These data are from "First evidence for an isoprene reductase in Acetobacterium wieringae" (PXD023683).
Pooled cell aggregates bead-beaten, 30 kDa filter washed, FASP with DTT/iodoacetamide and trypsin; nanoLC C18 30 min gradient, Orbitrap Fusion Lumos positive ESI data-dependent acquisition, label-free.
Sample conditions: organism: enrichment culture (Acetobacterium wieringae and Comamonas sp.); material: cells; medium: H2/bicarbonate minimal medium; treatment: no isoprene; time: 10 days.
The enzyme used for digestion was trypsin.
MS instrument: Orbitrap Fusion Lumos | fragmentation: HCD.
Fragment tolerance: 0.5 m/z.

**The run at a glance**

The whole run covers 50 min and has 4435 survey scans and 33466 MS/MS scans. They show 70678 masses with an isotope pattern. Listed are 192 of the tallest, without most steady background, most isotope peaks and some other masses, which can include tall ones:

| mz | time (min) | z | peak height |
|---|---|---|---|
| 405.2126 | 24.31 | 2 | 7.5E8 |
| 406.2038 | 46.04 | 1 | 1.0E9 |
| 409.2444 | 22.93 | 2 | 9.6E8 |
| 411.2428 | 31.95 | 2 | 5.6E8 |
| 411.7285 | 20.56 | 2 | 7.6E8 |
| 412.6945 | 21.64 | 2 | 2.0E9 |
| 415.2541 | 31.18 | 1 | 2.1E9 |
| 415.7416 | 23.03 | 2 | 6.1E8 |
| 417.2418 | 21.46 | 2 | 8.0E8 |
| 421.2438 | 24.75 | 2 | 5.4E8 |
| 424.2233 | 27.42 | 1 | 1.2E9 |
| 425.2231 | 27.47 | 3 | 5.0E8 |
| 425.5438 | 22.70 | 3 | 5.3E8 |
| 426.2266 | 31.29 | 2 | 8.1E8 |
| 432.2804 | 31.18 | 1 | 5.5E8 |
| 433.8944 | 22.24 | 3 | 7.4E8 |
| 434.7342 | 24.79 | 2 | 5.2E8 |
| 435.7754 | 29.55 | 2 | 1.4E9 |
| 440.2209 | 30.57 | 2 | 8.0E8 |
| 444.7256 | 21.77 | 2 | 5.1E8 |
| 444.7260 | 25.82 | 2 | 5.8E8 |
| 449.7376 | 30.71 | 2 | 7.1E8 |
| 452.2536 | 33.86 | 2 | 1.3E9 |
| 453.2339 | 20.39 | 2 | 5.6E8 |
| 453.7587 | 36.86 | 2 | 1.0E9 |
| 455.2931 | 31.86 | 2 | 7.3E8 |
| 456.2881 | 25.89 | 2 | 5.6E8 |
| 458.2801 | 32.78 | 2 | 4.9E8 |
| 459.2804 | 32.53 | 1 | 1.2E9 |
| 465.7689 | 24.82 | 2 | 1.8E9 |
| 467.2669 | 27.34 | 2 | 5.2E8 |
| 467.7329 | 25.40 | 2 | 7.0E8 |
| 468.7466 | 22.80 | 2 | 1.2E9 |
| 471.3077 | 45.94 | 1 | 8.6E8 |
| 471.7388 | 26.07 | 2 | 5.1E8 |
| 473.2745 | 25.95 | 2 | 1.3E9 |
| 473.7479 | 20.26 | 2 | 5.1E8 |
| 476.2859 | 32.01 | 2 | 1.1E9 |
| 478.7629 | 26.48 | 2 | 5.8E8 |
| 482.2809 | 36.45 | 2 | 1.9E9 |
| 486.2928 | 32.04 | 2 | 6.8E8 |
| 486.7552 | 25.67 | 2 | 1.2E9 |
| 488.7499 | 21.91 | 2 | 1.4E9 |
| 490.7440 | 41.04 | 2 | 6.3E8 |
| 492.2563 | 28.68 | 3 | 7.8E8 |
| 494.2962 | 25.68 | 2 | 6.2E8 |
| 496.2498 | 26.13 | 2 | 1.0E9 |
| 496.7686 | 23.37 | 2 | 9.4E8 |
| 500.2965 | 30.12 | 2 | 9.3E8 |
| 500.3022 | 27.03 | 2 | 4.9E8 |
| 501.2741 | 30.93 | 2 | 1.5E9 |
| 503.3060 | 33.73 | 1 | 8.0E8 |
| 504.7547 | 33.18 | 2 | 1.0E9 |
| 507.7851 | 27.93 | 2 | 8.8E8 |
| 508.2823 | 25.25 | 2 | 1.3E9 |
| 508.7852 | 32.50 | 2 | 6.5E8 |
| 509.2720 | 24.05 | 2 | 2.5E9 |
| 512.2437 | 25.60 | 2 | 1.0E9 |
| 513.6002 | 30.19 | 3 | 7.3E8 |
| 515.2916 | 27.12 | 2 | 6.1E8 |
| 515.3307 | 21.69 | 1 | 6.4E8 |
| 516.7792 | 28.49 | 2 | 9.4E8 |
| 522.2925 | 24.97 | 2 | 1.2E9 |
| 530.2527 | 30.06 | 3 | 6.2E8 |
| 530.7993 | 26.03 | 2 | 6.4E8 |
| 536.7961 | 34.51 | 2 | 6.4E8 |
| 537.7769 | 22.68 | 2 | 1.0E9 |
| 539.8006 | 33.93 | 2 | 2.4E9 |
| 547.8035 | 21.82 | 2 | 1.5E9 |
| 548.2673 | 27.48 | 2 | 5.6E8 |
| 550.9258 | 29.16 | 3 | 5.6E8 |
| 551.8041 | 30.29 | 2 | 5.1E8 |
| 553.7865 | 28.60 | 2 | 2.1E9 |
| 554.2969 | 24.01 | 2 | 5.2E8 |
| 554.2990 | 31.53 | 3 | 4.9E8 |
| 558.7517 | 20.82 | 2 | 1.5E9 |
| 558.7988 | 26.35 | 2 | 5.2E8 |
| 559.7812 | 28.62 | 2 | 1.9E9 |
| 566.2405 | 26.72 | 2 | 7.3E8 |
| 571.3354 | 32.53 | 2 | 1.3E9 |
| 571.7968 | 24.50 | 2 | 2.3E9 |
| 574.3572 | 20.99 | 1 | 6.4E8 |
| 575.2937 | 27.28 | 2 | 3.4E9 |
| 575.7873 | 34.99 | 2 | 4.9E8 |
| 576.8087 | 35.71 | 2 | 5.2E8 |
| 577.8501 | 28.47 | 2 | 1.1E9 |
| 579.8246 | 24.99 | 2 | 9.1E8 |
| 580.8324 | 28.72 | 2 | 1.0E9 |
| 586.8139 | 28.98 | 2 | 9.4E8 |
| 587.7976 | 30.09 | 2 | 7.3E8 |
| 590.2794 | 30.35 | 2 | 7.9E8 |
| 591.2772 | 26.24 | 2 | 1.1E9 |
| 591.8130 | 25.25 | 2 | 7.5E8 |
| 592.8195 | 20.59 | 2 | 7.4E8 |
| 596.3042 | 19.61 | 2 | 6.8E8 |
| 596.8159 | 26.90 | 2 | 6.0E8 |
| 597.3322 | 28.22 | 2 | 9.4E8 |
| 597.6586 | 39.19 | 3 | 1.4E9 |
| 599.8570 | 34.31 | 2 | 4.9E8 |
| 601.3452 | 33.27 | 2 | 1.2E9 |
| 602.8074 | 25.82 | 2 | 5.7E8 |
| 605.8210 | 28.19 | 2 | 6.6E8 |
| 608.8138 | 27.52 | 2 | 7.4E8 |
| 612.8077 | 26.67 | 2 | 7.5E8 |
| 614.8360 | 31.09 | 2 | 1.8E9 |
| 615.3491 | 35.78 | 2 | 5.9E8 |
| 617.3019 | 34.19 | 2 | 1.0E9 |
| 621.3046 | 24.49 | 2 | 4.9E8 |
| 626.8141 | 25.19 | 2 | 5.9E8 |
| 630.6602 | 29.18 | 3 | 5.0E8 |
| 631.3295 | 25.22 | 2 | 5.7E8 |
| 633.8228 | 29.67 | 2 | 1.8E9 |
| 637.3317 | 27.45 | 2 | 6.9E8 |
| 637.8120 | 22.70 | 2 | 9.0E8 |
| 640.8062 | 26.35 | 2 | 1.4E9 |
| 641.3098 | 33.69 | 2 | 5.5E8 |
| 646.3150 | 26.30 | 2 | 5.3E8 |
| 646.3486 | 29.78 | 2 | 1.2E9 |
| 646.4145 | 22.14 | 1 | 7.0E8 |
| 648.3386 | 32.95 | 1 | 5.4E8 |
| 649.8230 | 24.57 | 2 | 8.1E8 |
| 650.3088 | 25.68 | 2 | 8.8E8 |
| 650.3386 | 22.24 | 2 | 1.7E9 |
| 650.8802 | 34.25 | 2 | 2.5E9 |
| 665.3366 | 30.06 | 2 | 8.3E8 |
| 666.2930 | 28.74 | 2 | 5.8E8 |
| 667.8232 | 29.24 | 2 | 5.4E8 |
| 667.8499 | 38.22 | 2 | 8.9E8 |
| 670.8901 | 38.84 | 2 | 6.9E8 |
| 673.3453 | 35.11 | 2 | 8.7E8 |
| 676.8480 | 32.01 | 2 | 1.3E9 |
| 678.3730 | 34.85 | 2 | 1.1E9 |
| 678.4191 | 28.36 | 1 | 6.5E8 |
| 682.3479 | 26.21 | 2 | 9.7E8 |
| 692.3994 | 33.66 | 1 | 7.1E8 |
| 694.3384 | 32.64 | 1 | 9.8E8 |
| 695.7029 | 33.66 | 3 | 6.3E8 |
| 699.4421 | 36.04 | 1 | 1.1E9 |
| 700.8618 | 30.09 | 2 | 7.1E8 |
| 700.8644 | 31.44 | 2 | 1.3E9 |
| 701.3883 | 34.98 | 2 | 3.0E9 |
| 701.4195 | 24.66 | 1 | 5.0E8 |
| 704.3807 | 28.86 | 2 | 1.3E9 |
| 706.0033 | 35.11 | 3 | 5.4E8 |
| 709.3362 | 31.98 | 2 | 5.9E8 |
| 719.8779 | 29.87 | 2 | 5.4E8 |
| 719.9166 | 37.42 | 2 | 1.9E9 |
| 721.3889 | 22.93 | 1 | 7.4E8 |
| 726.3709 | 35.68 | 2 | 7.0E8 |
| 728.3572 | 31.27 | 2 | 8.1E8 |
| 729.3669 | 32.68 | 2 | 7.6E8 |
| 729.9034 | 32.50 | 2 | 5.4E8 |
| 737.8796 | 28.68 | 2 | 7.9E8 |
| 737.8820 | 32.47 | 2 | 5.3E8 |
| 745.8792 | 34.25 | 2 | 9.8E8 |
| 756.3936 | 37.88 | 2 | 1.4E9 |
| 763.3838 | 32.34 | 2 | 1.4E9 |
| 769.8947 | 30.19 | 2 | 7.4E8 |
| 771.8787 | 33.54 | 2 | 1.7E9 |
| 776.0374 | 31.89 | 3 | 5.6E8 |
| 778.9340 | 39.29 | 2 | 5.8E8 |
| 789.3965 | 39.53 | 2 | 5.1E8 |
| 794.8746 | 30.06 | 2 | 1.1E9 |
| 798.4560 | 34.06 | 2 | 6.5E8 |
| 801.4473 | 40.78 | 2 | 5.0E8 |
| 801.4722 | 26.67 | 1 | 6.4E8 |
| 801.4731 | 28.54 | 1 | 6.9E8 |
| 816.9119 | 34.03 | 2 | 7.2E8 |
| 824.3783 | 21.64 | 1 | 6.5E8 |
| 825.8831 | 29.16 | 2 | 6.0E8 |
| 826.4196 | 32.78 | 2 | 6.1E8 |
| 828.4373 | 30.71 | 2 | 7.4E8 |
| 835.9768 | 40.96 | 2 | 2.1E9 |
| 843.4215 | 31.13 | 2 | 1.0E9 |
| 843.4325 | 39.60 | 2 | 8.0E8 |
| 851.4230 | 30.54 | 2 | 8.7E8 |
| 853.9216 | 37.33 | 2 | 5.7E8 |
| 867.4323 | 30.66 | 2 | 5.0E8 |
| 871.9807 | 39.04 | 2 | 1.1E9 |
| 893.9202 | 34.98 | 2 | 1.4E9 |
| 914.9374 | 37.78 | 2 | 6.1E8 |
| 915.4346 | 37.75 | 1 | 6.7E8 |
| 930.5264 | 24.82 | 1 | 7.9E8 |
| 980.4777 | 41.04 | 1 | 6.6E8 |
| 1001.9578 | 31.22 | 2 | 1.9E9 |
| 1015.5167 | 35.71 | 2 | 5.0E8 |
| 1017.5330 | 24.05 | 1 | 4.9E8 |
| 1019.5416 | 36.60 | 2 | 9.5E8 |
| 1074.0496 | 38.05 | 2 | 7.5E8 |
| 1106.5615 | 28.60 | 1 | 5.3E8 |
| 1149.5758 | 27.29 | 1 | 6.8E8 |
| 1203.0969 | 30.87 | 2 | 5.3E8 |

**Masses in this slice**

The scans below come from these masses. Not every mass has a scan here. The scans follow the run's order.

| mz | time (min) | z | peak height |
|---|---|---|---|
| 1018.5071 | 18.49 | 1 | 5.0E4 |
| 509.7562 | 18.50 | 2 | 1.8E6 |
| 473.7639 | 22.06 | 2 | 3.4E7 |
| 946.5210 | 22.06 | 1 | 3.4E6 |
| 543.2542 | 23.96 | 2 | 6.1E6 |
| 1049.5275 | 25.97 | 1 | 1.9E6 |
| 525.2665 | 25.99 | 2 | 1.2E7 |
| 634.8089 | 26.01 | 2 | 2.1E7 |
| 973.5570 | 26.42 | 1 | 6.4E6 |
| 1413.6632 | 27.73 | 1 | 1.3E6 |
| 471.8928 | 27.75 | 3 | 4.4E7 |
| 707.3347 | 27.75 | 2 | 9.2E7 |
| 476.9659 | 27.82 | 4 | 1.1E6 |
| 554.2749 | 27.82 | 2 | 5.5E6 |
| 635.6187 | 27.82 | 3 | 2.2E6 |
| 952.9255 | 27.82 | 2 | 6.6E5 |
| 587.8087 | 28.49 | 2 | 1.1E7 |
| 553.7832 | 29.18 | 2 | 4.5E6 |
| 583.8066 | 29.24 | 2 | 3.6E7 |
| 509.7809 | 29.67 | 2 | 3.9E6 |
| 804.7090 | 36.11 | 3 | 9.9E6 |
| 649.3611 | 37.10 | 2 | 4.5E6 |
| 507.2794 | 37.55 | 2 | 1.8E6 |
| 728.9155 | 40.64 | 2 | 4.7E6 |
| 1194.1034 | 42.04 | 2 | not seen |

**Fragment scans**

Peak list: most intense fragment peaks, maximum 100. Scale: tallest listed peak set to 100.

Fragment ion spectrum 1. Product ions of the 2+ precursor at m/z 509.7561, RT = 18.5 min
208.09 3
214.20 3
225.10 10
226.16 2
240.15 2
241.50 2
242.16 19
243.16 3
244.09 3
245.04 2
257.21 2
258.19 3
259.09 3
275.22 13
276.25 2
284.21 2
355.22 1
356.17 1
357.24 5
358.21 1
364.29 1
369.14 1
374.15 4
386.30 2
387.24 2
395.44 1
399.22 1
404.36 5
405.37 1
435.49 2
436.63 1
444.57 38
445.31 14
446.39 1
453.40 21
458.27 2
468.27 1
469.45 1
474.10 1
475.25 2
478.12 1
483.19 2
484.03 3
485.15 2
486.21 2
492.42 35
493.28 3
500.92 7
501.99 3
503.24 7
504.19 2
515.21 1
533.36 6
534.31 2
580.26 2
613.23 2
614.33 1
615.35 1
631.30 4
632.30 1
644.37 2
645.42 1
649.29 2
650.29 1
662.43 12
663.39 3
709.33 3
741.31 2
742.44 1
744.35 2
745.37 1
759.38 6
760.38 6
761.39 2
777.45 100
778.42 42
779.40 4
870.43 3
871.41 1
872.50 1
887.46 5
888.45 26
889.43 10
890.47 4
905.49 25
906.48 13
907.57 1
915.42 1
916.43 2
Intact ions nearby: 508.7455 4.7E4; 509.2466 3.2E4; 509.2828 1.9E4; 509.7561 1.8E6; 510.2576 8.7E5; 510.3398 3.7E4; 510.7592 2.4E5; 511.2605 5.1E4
First choice: LQDEEEKK
P(correct): 99%
What each peak is: 777.45 [y6]; 778.42 [y6 iso1]; 888.45 [y7-NH3]; 905.49 [y7]; 453.40 [y7 2+]; 242.16 [b2]; 275.22 [y2]; 906.48 [y7 iso1]; 662.43 [y5]; 889.43 [y7-NH3 iso1]; 225.10 [b2-NH3]; 500.92 [p-H2O 2+]; 533.36 [y4]; 759.38 [y6-H2O]; 887.46 [y7-H2O]; 357.24 [b3]; 404.36 [y3]; 214.20 [a2]; 663.39 [y5 iso1]; 386.30 [y3-H2O]; 644.37 [y5-H2O]; 744.35 [b6]; 458.27 [a4]; 534.31 [y4 iso1]; 405.37 [y3 iso1]; 645.42 [y5-H2O iso1]; 745.37 [b6 iso1]; 358.21 [b3 iso1]

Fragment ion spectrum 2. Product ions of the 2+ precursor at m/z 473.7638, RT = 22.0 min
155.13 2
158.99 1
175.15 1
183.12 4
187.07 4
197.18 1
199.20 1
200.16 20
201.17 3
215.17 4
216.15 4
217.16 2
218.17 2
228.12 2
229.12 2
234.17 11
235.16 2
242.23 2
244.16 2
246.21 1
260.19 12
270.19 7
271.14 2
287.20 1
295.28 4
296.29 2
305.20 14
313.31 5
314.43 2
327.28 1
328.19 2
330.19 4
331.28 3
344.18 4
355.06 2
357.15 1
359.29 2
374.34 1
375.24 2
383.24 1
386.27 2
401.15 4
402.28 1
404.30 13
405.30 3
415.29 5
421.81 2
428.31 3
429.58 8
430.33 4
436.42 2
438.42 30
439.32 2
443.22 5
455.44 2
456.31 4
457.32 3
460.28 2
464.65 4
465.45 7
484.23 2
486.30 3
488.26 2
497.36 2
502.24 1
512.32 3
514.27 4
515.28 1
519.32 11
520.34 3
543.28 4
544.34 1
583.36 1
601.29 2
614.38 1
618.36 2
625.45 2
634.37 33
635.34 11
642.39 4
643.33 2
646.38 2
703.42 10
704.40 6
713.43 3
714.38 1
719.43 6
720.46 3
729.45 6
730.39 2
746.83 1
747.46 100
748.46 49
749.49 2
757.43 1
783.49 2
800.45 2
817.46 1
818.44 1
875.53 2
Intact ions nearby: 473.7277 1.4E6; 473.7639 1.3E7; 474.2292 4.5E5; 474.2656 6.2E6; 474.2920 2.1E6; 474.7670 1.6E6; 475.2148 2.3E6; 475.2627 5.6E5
First choice: AKLDDVASK
P(correct): 99%
What each peak is: 747.46 [y7]; 748.46 [y7 iso1]; 634.37 [y6]; 438.42 [y8 2+]; 200.16 [b2]; 305.20 [y3]; 404.30 [y4]; 260.19 [y5 2+]; 234.17 [y2]; 635.34 [y6 iso1]; 519.32 [y5]; 729.45 [y7-H2O]; 313.31 [b3]; 543.28 [b5]; 295.28 [b3-H2O]; 183.12 [b2-NH3]; 642.39 [b6]; 520.34 [y5 iso1]; 428.31 [b4]; 405.30 [y4 iso1]; 713.43 [b7]; 783.49 [b8-NH3]; 643.33 [b6 iso1]; 544.34 [b5 iso1]; 714.38 [b7 iso1]

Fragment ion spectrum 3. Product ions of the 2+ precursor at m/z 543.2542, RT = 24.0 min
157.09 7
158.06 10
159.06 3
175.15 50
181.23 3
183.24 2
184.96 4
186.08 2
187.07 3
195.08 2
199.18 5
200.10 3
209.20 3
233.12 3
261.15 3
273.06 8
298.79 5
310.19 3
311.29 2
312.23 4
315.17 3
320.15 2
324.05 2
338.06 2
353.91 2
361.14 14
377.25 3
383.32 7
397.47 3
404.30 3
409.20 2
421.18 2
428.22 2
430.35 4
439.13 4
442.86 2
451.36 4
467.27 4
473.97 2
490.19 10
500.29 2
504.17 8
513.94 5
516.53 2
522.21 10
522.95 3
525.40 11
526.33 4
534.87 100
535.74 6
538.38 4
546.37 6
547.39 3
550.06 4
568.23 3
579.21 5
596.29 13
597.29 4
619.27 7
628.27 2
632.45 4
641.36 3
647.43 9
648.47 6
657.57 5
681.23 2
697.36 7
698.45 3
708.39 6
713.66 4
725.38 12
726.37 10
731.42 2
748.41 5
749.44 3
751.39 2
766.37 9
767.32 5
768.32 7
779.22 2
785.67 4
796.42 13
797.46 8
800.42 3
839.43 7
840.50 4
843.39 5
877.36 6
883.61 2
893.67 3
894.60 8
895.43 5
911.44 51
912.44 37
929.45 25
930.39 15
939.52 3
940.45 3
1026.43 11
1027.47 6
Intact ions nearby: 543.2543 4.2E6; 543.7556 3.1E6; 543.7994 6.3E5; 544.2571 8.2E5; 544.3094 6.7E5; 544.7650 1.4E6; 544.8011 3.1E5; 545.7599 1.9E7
First choice: RYFEEADR
P(correct): 99%
What each peak is: 911.44 [b7]; 175.15 [y1]; 912.44 [b7 iso1]; 929.45 [y7]; 930.39 [y7 iso1]; 361.14 [y3]; 596.29 [b4]; 796.42 [b6]; 725.38 [b5]; 490.19 [y4]; 158.06 [y1-NH3]; 766.37 [y6]; 797.46 [b6 iso1]; 157.09 [y1-H2O]; 619.27 [y5]; 708.39 [b5-NH3]; 767.32 [y6 iso1]; 467.27 [b3]; 597.29 [b4 iso1]; 320.15 [b2]

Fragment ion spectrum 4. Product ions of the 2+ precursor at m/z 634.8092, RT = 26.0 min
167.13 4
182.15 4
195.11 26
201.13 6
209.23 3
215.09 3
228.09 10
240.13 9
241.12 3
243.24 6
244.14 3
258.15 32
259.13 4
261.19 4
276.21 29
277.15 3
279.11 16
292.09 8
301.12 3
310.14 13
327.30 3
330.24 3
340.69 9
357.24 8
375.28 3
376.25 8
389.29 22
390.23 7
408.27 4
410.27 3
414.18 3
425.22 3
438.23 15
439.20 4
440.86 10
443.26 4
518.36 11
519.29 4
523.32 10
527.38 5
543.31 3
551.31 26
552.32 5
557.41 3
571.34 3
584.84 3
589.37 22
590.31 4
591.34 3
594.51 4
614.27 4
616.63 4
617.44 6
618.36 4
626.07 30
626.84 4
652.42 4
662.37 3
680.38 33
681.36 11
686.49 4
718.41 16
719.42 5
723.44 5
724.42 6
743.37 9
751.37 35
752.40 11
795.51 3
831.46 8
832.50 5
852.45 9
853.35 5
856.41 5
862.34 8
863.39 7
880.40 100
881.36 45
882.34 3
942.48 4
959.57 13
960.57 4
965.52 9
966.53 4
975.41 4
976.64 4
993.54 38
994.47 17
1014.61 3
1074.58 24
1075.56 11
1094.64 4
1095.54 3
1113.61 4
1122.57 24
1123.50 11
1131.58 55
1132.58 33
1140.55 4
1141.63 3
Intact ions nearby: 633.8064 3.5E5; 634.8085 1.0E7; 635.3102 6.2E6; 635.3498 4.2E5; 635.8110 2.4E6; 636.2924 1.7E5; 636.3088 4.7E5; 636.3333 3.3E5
First choice: HGDQIEAEIEK
P(correct): 99%
What each peak is: 880.40 [b8]; 1131.58 [y10]; 881.36 [b8 iso1]; 993.54 [b9]; 751.37 [b7]; 680.38 [b6]; 1132.58 [y10 iso1]; 258.15 [y2-H2O]; 626.07 [p-H2O 2+]; 276.21 [y2]; 551.31 [b5]; 195.11 [b2]; 1122.57 [b10]; 1074.58 [y9]; 589.37 [y5]; 389.29 [y3]; 994.47 [b9 iso1]; 718.41 [y6]; 438.23 [b4]; 310.14 [b3]; 959.57 [y8]; 752.40 [b7 iso1]; 1123.50 [b10 iso1]; 518.36 [y4]; 1075.56 [y9 iso1]; 681.36 [b6 iso1]; 440.86 [b8 2+]; 523.32 [a5]; 852.45 [a8]; 965.52 [a9]; 340.69 [b6 2+]; 376.25 [b7 2+]; 831.46 [y7]; 292.09 [b3-H2O]; 862.34 [b8-H2O]; 390.23 [y3 iso1]; 552.32 [b5 iso1]; 719.42 [y6 iso1]; 832.50 [y7 iso1]; 723.44 [a7]; 590.31 [y5 iso1]; 960.57 [y8 iso1]; 1113.61 [y10-H2O]; 167.13 [a2]; 439.20 [b4 iso1]; 519.29 [y4 iso1]; 975.41 [b9-H2O]; 571.34 [y5-H2O]; 410.27 [a4]; 662.37 [b6-H2O]

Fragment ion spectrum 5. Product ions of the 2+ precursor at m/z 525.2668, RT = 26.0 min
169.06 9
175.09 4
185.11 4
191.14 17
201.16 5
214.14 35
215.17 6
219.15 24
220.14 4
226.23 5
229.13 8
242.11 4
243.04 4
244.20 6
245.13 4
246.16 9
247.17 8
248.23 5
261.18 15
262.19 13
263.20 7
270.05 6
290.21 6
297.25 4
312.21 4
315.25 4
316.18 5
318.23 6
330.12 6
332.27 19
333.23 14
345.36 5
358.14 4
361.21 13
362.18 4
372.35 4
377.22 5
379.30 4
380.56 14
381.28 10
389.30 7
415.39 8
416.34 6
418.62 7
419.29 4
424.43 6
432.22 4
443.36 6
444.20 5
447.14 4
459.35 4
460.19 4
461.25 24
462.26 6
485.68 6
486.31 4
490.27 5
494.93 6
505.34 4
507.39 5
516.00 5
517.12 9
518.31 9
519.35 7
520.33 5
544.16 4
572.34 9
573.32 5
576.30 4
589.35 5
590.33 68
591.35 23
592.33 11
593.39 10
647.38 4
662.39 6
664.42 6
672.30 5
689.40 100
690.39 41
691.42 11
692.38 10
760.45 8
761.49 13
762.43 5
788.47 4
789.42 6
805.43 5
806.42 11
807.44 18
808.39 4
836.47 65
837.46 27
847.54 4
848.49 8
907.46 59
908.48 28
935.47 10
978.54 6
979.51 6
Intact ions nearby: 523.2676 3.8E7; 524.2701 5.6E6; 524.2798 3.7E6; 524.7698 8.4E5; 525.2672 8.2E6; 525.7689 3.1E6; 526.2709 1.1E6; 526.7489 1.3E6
First choice: AAAFVEEANK
P(correct): 99%
What each peak is: 689.40 [y6]; 590.33 [y5]; 836.47 [y7]; 907.46 [y8]; 690.39 [y6 iso1]; 214.14 [b3]; 908.48 [y8 iso1]; 837.46 [y7 iso1]; 461.25 [y4]; 591.35 [y5 iso1]; 332.27 [y3]; 261.18 [y2]; 361.21 [b4]; 572.34 [y5-H2O or b6-NH3]; 244.20 [y2-NH3]; 789.42 [b8]; 462.26 [y4 iso1]; 978.54 [y9]; 672.30 [y6-NH3]; 589.35 [b6]; 362.18 [b4 iso1]

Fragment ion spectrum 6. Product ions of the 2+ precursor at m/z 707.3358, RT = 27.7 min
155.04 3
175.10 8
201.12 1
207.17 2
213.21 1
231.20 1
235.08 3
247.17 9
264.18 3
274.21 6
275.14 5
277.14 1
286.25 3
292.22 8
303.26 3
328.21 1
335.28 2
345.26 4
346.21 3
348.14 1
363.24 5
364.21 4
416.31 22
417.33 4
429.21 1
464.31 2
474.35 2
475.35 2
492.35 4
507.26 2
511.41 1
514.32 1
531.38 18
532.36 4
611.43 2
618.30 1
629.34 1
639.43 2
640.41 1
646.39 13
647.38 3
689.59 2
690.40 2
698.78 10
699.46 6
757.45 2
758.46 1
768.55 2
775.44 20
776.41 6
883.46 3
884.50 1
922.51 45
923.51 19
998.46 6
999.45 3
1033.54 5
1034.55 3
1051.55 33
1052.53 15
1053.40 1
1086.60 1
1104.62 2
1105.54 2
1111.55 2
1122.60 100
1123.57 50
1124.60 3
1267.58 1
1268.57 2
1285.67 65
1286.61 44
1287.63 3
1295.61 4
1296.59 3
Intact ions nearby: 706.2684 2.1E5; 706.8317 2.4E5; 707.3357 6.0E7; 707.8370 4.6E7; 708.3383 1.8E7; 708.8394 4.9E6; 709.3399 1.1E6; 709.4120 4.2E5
First choice: KYAEFEDDIQR
P(correct): 99%
What each peak is: 1122.60 [y9]; 1285.67 [y10]; 1123.57 [y9 iso1]; 922.51 [y7]; 1286.61 [y10 iso1]; 1051.55 [y8]; 416.31 [y3]; 775.44 [y6]; 923.51 [y7 iso1]; 531.38 [y4]; 1052.53 [y8 iso1]; 646.39 [y5]; 292.22 [b2]; 175.10 [y1]; 998.46 [b8]; 274.21 [b2-H2O]; 776.41 [y6 iso1]; 1033.54 [y8-H2O]; 363.24 [b3]; 492.35 [b4]; 345.26 [b3-H2O]; 532.36 [y4 iso1]; 417.33 [y3 iso1]; 883.46 [b7]; 303.26 [y2]; 264.18 [a2]; 286.25 [y2-NH3]; 647.38 [y5 iso1]; 999.45 [b8 iso1]; 639.43 [b5]; 474.35 [b4-H2O]; 1105.54 [y9-NH3]; 1268.57 [y10-NH3]; 1111.55 [b9]; 884.50 [b7 iso1]; 640.41 [b5 iso1]

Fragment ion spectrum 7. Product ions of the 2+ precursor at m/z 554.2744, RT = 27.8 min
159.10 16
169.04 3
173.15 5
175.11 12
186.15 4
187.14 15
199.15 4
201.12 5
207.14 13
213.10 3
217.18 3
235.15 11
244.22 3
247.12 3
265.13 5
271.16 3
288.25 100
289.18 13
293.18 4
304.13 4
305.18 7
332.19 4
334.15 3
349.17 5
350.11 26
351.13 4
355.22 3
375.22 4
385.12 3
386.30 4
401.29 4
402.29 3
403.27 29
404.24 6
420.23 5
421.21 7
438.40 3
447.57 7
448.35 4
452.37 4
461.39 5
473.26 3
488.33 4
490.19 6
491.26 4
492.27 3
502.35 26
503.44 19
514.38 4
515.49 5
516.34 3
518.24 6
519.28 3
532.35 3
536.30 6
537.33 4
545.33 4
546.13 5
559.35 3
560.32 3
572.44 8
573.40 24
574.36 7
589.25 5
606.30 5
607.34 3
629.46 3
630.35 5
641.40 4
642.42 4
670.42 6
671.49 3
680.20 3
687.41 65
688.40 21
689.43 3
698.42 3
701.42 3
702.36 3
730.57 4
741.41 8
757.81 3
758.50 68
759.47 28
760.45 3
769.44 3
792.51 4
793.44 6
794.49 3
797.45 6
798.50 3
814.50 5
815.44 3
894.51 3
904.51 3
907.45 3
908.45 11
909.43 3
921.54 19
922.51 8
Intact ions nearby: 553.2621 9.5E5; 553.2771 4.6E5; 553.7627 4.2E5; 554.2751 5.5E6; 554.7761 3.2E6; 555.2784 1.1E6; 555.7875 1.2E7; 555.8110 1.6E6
First choice: DAYANAVN[Deamidated]IR
P(correct): 95%
What each peak is: 288.25 [y2]; 758.50 [y7]; 687.41 [y6]; 403.27 [y3]; 759.47 [y7 iso1]; 502.35 [y4]; 350.11 [b3]; 573.40 [y5]; 688.40 [y6 iso1]; 921.54 [y8]; 159.10 [a2]; 187.14 [b2]; 175.11 [y1]; 922.51 [y8 iso1]; 741.41 [y7-NH3]; 421.21 [b4]; 574.36 [y5 iso1]; 404.24 [y3 iso1]; 670.42 [y6-NH3]; 518.24 [b5-NH3]; 589.25 [b6-NH3]; 606.30 [b6]; 351.13 [b3 iso1]; 332.19 [b3-H2O]; 169.04 [b2-H2O]; 904.51 [y8-NH3]; 671.49 [y6-NH3 iso1]

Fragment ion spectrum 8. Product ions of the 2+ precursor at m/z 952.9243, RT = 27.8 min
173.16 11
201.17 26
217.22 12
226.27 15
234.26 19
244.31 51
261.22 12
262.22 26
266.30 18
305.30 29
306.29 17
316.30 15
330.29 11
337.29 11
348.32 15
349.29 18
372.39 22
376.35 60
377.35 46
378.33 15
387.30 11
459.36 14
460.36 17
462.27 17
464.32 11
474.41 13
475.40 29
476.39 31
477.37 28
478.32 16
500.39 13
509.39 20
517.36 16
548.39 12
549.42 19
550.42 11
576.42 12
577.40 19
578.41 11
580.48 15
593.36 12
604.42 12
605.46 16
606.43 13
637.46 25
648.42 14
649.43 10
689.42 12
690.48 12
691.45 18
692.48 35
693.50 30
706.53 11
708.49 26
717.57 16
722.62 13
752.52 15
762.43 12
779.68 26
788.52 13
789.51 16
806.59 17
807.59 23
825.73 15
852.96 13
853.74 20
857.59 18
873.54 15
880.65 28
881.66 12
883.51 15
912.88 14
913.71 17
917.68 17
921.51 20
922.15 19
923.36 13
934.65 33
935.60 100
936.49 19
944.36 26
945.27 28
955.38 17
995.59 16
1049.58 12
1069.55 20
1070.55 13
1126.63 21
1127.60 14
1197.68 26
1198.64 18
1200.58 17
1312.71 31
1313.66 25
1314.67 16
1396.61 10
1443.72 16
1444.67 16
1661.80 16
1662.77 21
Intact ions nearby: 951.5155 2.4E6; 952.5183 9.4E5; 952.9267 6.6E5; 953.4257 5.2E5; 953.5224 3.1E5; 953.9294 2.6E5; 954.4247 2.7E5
First choice: AEFNMDAMDYHAHKPK
P(correct): 99%
What each peak is: 244.31 [y2]; 1312.71 [y11]; 880.65 [y7]; 708.49 [b6]; 1197.68 [y10]; 779.68 [y13 2+]; 201.17 [b2]; 1313.66 [y11 iso1]; 372.39 [y3]; 1126.63 [y9]; 509.39 [y4]; 691.45 [b6-NH3]; 1198.64 [y10 iso1]; 462.27 [b4]; 917.68 [y15 2+]; 1443.72 [y12]; 717.57 [y6]; 995.59 [y8]; 1661.80 [b14]; 1444.67 [y12 iso1]; 348.32 [b3]; 226.27 [y2-H2O]; 580.48 [y5]; 1127.60 [y9 iso1]; 722.62 [y12 2+]; 852.96 [y14 2+]; 762.43 [b7-NH3]; 881.66 [y7 iso1]; 593.36 [b5]; 576.42 [b5-NH3]; 173.16 [a2]; 330.29 [b3-H2O]; 1396.61 [b12]

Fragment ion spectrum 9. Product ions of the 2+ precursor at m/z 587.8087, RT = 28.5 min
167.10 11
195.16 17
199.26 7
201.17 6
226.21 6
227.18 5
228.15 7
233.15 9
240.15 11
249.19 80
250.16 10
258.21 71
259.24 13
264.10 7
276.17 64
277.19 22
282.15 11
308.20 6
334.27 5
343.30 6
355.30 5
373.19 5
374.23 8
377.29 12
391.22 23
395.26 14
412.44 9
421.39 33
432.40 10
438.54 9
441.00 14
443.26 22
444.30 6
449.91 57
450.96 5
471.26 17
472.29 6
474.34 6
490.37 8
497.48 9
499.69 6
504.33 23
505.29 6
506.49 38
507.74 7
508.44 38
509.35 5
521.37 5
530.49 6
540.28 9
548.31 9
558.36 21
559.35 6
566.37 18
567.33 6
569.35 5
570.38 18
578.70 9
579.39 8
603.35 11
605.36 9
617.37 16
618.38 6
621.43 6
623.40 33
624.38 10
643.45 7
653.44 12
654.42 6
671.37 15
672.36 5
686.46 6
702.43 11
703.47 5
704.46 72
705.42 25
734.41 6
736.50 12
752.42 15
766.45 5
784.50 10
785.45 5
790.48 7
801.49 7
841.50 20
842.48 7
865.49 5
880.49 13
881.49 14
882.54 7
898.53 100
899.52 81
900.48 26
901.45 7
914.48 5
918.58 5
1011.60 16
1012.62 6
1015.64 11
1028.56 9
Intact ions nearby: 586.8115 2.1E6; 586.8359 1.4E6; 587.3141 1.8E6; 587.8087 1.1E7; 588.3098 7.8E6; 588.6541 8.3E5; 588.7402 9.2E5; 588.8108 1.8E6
First choice: YLGHSILDEK
P(correct): 99%
What each peak is: 898.53 [y8]; 249.19 [a2]; 704.46 [y6]; 258.21 [y2-H2O]; 276.17 [y2]; 449.91 [y8 2+]; 506.49 [y9 2+]; 421.39 [y7 2+]; 705.42 [y6 iso1]; 391.22 [y3]; 504.33 [y4]; 277.19 [b2]; 443.26 [a4]; 558.36 [b5]; 841.50 [y7]; 471.26 [b4]; 1011.60 [y9]; 617.37 [y5]; 671.37 [b6]; 881.49 [b8-H2O or y8-NH3]; 880.49 [y8-H2O]; 653.44 [b6-H2O]; 784.50 [b7]; 540.28 [b5-H2O]; 1028.56 [b9]; 374.23 [y3-NH3]; 842.48 [y7 iso1]; 643.45 [a6]; 618.38 [y5 iso1]; 559.35 [b5 iso1]; 1012.62 [y9 iso1]; 472.29 [b4 iso1]; 505.29 [y4 iso1]; 654.42 [b6-H2O iso1]; 686.46 [y6-H2O]; 672.36 [b6 iso1]; 373.19 [y3-H2O]; 785.45 [b7 iso1]; 766.45 [b7-H2O]; 334.27 [b3]

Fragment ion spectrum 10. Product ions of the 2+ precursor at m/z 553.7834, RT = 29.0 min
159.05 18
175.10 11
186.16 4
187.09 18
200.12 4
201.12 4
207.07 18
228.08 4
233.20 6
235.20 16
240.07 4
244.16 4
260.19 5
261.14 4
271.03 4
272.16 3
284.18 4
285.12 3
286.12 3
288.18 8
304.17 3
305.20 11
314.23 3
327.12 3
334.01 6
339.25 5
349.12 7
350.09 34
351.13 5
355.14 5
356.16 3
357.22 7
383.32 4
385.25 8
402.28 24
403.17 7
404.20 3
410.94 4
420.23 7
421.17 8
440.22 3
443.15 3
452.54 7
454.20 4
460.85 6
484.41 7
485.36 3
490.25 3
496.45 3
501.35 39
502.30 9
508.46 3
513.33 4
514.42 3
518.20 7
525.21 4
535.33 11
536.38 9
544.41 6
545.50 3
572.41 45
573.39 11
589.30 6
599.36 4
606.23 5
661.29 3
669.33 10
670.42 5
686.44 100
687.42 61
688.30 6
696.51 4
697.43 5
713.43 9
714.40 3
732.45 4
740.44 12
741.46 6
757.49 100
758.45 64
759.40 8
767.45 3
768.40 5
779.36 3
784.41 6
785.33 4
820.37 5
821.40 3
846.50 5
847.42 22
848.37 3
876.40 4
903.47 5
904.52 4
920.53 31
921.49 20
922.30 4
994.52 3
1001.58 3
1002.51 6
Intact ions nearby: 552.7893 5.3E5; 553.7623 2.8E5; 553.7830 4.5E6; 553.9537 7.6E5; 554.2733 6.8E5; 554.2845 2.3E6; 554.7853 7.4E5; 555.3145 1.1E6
Relative to scan 7, the neutral mass is about 0.98 Da lighter. Recurring here: scan 7's b2, b3, b4, b6, y1 and y2.
First choice: DAYANAVNIR
P(correct): 99%
What each peak is: 757.49 [y7]; 686.44 [y6]; 758.45 [y7 iso1]; 572.41 [y5]; 501.35 [y4]; 350.09 [b3]; 920.53 [y8]; 402.28 [y3]; 921.49 [y8 iso1]; 187.09 [b2]; 159.05 [a2]; 740.44 [y7-NH3]; 573.39 [y5 iso1]; 175.10 [y1]; 535.33 [b5]; 669.33 [y6-NH3]; 502.30 [y4 iso1]; 385.25 [y3-NH3]; 421.17 [b4]; 288.18 [y2]; 518.20 [b5-NH3]; 741.46 [y7-NH3 iso1]; 589.30 [b6-NH3]; 351.13 [b3 iso1]; 670.42 [y6-NH3 iso1]; 606.23 [b6]; 903.47 [y8-NH3]

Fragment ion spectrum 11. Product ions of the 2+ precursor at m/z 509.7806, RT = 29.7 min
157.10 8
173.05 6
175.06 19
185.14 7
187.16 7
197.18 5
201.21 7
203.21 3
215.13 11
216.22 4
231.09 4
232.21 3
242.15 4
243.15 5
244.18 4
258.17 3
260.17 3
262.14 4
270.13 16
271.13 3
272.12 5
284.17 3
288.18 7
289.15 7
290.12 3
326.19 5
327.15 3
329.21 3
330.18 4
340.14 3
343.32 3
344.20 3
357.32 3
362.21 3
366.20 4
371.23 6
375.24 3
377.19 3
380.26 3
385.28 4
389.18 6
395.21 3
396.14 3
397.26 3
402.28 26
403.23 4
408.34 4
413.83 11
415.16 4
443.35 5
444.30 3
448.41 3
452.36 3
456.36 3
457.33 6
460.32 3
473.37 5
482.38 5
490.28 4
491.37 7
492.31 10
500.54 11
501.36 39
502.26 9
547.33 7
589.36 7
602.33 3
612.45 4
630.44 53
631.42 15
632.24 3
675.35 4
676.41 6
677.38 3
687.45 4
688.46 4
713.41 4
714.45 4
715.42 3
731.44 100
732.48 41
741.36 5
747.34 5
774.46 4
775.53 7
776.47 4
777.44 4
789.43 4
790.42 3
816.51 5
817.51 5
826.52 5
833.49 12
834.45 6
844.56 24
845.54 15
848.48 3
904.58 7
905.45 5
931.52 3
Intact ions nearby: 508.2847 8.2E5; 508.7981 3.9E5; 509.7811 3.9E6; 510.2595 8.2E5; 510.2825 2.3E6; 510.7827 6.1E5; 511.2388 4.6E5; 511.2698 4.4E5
First choice: SSLTEVINR
P(correct): 99%
What each peak is: 731.44 [y6]; 630.44 [y5]; 732.48 [y6 iso1]; 501.36 [y4]; 402.28 [y3]; 844.56 [y7]; 175.06 [b2 or y1]; 270.13 [b3-H2O]; 631.42 [y5 iso1]; 845.54 [y7 iso1]; 413.83 [y7-H2O 2+]; 502.26 [y4 iso1]; 289.15 [y2]; 288.18 [b3]; 371.23 [b4-H2O]; 389.18 [b4]; 272.12 [y2-NH3]; 385.28 [y3-NH3]; 403.23 [y3 iso1]; 260.17 [a3]; 931.52 [y8]

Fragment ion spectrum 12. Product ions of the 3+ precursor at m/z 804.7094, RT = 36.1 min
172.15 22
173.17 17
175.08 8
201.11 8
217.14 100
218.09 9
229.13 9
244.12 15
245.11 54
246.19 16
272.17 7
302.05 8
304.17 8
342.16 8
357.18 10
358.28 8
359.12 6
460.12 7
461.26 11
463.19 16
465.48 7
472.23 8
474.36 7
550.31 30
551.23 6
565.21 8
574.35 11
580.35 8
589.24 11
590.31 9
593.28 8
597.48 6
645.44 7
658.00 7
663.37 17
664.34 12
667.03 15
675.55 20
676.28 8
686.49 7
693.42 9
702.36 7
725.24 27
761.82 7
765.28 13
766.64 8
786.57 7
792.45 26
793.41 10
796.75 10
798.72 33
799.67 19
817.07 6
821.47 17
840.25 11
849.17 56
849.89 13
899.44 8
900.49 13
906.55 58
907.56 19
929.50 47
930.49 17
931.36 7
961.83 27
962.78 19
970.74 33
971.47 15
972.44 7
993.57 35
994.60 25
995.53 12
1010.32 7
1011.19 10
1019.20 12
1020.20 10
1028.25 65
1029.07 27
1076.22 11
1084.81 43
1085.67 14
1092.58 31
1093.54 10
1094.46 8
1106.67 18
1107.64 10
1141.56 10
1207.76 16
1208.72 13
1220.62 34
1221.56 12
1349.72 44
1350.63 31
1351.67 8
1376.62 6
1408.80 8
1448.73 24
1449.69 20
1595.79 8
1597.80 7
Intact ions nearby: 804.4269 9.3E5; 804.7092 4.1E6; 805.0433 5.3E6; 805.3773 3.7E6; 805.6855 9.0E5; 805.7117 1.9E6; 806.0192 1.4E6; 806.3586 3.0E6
First choice: MIIDQDTFVEQYHELSSSNR
P(correct): 99%
What each peak is: 217.14 [a2]; 1028.25 [y17 2+]; 906.55 [y15 2+]; 849.17 [y14 2+]; 245.11 [b2]; 929.50 [y8]; 1349.72 [y11]; 1084.81 [y18 2+]; 1220.62 [y10]; 970.74 [y16 2+]; 1350.63 [y11 iso1]; 1092.58 [y9]; 550.31 [y5]; 725.24 [y12 2+]; 792.45 [y7]; 1448.73 [y12]; 1449.69 [y12 iso1]; 675.55 [y11 2+]; 663.37 [y6]; 930.49 [y8 iso1]; 463.19 [y4]; 1019.20 [b17 2+ or y17-H2O 2+]; 1221.56 [y10 iso1]; 1093.54 [y9 iso1]; 793.41 [y7 iso1]; 175.08 [y1]; 1595.79 [y13]; 272.17 [y2-NH3]; 465.48 [y8 2+]; 645.44 [y6-H2O]; 551.23 [y5 iso1]

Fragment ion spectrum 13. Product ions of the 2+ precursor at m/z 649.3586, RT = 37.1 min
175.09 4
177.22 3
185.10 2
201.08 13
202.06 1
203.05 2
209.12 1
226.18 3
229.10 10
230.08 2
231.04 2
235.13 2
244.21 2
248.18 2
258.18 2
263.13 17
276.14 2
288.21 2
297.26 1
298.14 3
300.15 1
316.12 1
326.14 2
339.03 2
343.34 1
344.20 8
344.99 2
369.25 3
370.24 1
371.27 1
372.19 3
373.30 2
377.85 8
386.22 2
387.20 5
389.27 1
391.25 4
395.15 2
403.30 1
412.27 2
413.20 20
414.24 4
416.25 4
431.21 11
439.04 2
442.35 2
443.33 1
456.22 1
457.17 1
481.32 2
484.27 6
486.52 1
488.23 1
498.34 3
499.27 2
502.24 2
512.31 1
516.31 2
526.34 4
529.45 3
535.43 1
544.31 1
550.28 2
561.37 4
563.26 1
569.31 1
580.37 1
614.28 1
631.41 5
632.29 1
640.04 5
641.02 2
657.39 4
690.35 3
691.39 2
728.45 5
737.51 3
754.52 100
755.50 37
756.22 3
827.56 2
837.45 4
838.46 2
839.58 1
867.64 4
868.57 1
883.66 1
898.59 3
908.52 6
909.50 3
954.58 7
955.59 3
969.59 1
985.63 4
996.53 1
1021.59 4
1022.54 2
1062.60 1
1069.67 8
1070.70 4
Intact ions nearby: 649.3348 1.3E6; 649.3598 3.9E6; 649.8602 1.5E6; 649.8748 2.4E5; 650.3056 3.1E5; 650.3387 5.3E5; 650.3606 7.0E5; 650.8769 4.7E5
First choice: DLDSIPQIGALR
P(correct): 99%
What each peak is: 754.52 [y7]; 755.50 [y7 iso1]; 413.20 [b4-H2O]; 201.08 [a2]; 431.21 [b4]; 229.10 [b2]; 377.85 [y7 2+]; 344.20 [b3]; 1069.67 [y10]; 954.58 [y9]; 867.64 [y8]; 657.39 [y6]; 414.24 [b4-H2O iso1]; 1070.70 [y10 iso1]; 416.25 [y4]; 175.09 [y1]; 737.51 [y7-NH3]; 529.45 [y5]; 955.59 [y9 iso1]; 288.21 [y2]; 326.14 [b3-H2O]; 868.57 [y8 iso1]

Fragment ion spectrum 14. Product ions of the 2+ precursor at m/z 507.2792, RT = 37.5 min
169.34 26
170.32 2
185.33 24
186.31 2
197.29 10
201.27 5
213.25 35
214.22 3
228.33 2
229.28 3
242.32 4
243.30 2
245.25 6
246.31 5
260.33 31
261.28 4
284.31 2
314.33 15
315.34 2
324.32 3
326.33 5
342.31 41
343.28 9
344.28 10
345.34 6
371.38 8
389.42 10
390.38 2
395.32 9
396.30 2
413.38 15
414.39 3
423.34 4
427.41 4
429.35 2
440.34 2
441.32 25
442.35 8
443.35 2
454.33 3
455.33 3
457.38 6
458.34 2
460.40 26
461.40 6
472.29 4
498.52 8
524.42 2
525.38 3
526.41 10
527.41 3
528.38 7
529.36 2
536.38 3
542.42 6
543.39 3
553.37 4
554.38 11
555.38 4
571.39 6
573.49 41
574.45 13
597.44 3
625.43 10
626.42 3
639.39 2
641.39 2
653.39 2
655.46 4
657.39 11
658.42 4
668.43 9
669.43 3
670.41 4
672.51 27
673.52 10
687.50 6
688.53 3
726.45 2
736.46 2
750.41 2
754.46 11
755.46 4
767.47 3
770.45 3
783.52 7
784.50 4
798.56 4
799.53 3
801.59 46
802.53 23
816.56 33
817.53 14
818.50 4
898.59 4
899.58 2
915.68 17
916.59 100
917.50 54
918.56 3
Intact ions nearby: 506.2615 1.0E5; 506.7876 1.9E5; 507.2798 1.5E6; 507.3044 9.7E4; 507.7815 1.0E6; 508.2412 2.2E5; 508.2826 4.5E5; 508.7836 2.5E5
First choice: DPEAIDLIK
P(correct): 85%
What each peak is: 801.59 [y7]; 342.31 [b3]; 213.25 [b2]; 260.33 [y2]; 672.51 [y6]; 185.33 [a2]; 802.53 [y7 iso1]; 413.38 [b4]; 314.33 [a3]; 754.46 [b7]; 673.52 [y6 iso1]; 526.41 [b5]; 395.32 [b4-H2O]; 755.46 [b7 iso1]; 242.32 [y2-H2O]; 898.59 [y8]; 324.32 [b3-H2O]; 414.39 [b4 iso1]; 527.41 [b5 iso1]; 641.39 [b6]; 899.58 [y8 iso1]; 396.30 [b4-H2O iso1]; 736.46 [b7-H2O]

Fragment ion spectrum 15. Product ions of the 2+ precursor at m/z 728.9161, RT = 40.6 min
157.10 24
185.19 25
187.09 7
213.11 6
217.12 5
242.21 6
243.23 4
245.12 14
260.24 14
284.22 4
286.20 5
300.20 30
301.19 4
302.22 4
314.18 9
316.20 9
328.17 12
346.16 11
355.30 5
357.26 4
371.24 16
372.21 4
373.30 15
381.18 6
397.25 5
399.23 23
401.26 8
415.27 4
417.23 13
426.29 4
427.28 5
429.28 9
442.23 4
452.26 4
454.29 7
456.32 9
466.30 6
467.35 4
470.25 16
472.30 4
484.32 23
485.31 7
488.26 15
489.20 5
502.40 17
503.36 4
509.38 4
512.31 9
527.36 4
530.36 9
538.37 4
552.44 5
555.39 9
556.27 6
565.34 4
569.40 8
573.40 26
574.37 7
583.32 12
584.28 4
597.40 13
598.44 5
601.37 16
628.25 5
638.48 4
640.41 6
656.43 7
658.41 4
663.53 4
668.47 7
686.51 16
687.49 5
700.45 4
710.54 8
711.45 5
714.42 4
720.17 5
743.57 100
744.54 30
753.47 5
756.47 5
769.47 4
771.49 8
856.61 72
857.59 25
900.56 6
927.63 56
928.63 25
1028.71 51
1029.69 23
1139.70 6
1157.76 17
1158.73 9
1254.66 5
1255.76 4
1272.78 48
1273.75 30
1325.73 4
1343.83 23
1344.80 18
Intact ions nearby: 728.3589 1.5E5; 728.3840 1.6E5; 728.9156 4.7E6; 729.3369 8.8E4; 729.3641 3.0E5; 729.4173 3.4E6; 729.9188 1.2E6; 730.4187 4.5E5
First choice: IADETALGLAEILK
P(correct): 99%
What each peak is: 743.57 [y7]; 856.61 [y8]; 927.63 [y9]; 1028.71 [y10]; 1272.78 [y12]; 300.20 [b3]; 1273.75 [y12 iso1]; 744.54 [y7 iso1]; 573.40 [y5]; 928.63 [y9 iso1]; 185.19 [b2]; 857.59 [y8 iso1]; 157.10 [a2]; 1343.83 [y13]; 1029.69 [y10 iso1]; 484.32 [y4-H2O]; 1344.80 [y13 iso1]; 502.40 [y4]; 1157.76 [y11]; 601.37 [b6]; 686.51 [y6]; 373.30 [y3]; 260.24 [y2]; 583.32 [b6-H2O]; 555.39 [y5-H2O]; 429.28 [b4]; 512.31 [b5-H2O]; 530.36 [b5]; 1158.73 [y11 iso1]; 771.49 [b8]; 401.26 [a4]; 574.37 [y5 iso1]; 668.47 [y6-H2O]; 242.21 [y2-H2O]; 1139.70 [y11-H2O]; 687.49 [y6 iso1]; 753.47 [b8-H2O]; 1254.66 [y12-H2O]; 355.30 [y3-H2O]; 714.42 [b7]; 1325.73 [y13-H2O]; 503.36 [y4 iso1]

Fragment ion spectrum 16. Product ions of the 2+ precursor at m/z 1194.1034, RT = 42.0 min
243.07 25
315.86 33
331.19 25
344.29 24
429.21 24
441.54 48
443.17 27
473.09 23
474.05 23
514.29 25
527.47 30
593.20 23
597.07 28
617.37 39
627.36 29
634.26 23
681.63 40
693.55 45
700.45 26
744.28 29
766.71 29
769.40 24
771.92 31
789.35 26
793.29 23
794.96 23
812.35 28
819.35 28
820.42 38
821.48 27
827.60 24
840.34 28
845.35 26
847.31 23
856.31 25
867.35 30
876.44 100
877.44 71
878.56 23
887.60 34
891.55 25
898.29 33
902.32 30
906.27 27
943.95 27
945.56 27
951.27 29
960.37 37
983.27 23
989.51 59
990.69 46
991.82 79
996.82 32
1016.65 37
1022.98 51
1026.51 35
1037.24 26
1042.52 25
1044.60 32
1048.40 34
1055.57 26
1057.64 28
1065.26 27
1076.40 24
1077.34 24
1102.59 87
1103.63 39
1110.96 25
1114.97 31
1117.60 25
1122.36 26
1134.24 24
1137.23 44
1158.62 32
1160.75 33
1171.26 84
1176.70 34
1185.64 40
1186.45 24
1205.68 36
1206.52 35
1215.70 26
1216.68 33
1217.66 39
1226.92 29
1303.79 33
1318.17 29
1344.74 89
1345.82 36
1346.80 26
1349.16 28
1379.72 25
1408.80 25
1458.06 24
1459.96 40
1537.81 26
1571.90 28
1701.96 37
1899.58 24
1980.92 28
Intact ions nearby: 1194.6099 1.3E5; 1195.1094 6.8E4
First choice: IETPVM[Oxidation]ENLELLLGSDGGENLK
P(correct): 99%
What each peak is: 876.44 [y9]; 1344.74 [y13]; 1102.59 [y11]; 877.44 [y9 iso1]; 989.51 [y10]; 990.69 [y10 iso1]; 1103.63 [y11 iso1]; 617.37 [y6]; 1345.82 [y13 iso1]; 1026.51 [b9-NH3]; 1571.90 [y15]; 819.35 [y8]; 1215.70 [y12]; 243.07 [b2]; 344.29 [b3]

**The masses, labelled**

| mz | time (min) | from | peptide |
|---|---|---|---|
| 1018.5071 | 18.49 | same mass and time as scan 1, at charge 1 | LQDEEEKK |
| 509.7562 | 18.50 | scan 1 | LQDEEEKK |
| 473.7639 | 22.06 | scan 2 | AKLDDVASK |
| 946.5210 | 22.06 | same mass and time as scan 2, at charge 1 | AKLDDVASK |
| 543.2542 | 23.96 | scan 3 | RYFEEADR |
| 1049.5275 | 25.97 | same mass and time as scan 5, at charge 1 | AAAFVEEANK |
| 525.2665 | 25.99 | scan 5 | AAAFVEEANK |
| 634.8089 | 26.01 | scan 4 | HGDQIEAEIEK |
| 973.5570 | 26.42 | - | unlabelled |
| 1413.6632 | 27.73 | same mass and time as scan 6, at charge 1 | KYAEFEDDIQR |
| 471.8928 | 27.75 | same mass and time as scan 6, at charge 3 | KYAEFEDDIQR |
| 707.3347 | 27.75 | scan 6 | KYAEFEDDIQR |
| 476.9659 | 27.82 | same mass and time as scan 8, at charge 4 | AEFNMDAMDYHAHKPK |
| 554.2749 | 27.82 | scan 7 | DAYANAVN[Deamidated]IR |
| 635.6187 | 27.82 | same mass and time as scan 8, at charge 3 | AEFNMDAMDYHAHKPK |
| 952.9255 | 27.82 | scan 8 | AEFNMDAMDYHAHKPK |
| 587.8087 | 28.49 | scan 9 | YLGHSILDEK |
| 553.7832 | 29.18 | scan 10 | DAYANAVNIR |
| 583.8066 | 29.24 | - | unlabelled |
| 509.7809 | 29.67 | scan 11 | SSLTEVINR |
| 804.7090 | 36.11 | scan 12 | MIIDQDTFVEQYHELSSSNR |
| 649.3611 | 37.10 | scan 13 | DLDSIPQIGALR |
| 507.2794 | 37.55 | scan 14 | DPEAIDLIK |
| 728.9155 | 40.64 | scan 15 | IADETALGLAEILK |
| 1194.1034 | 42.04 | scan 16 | IETPVM[Oxidation]ENLELLLGSDGGENLK |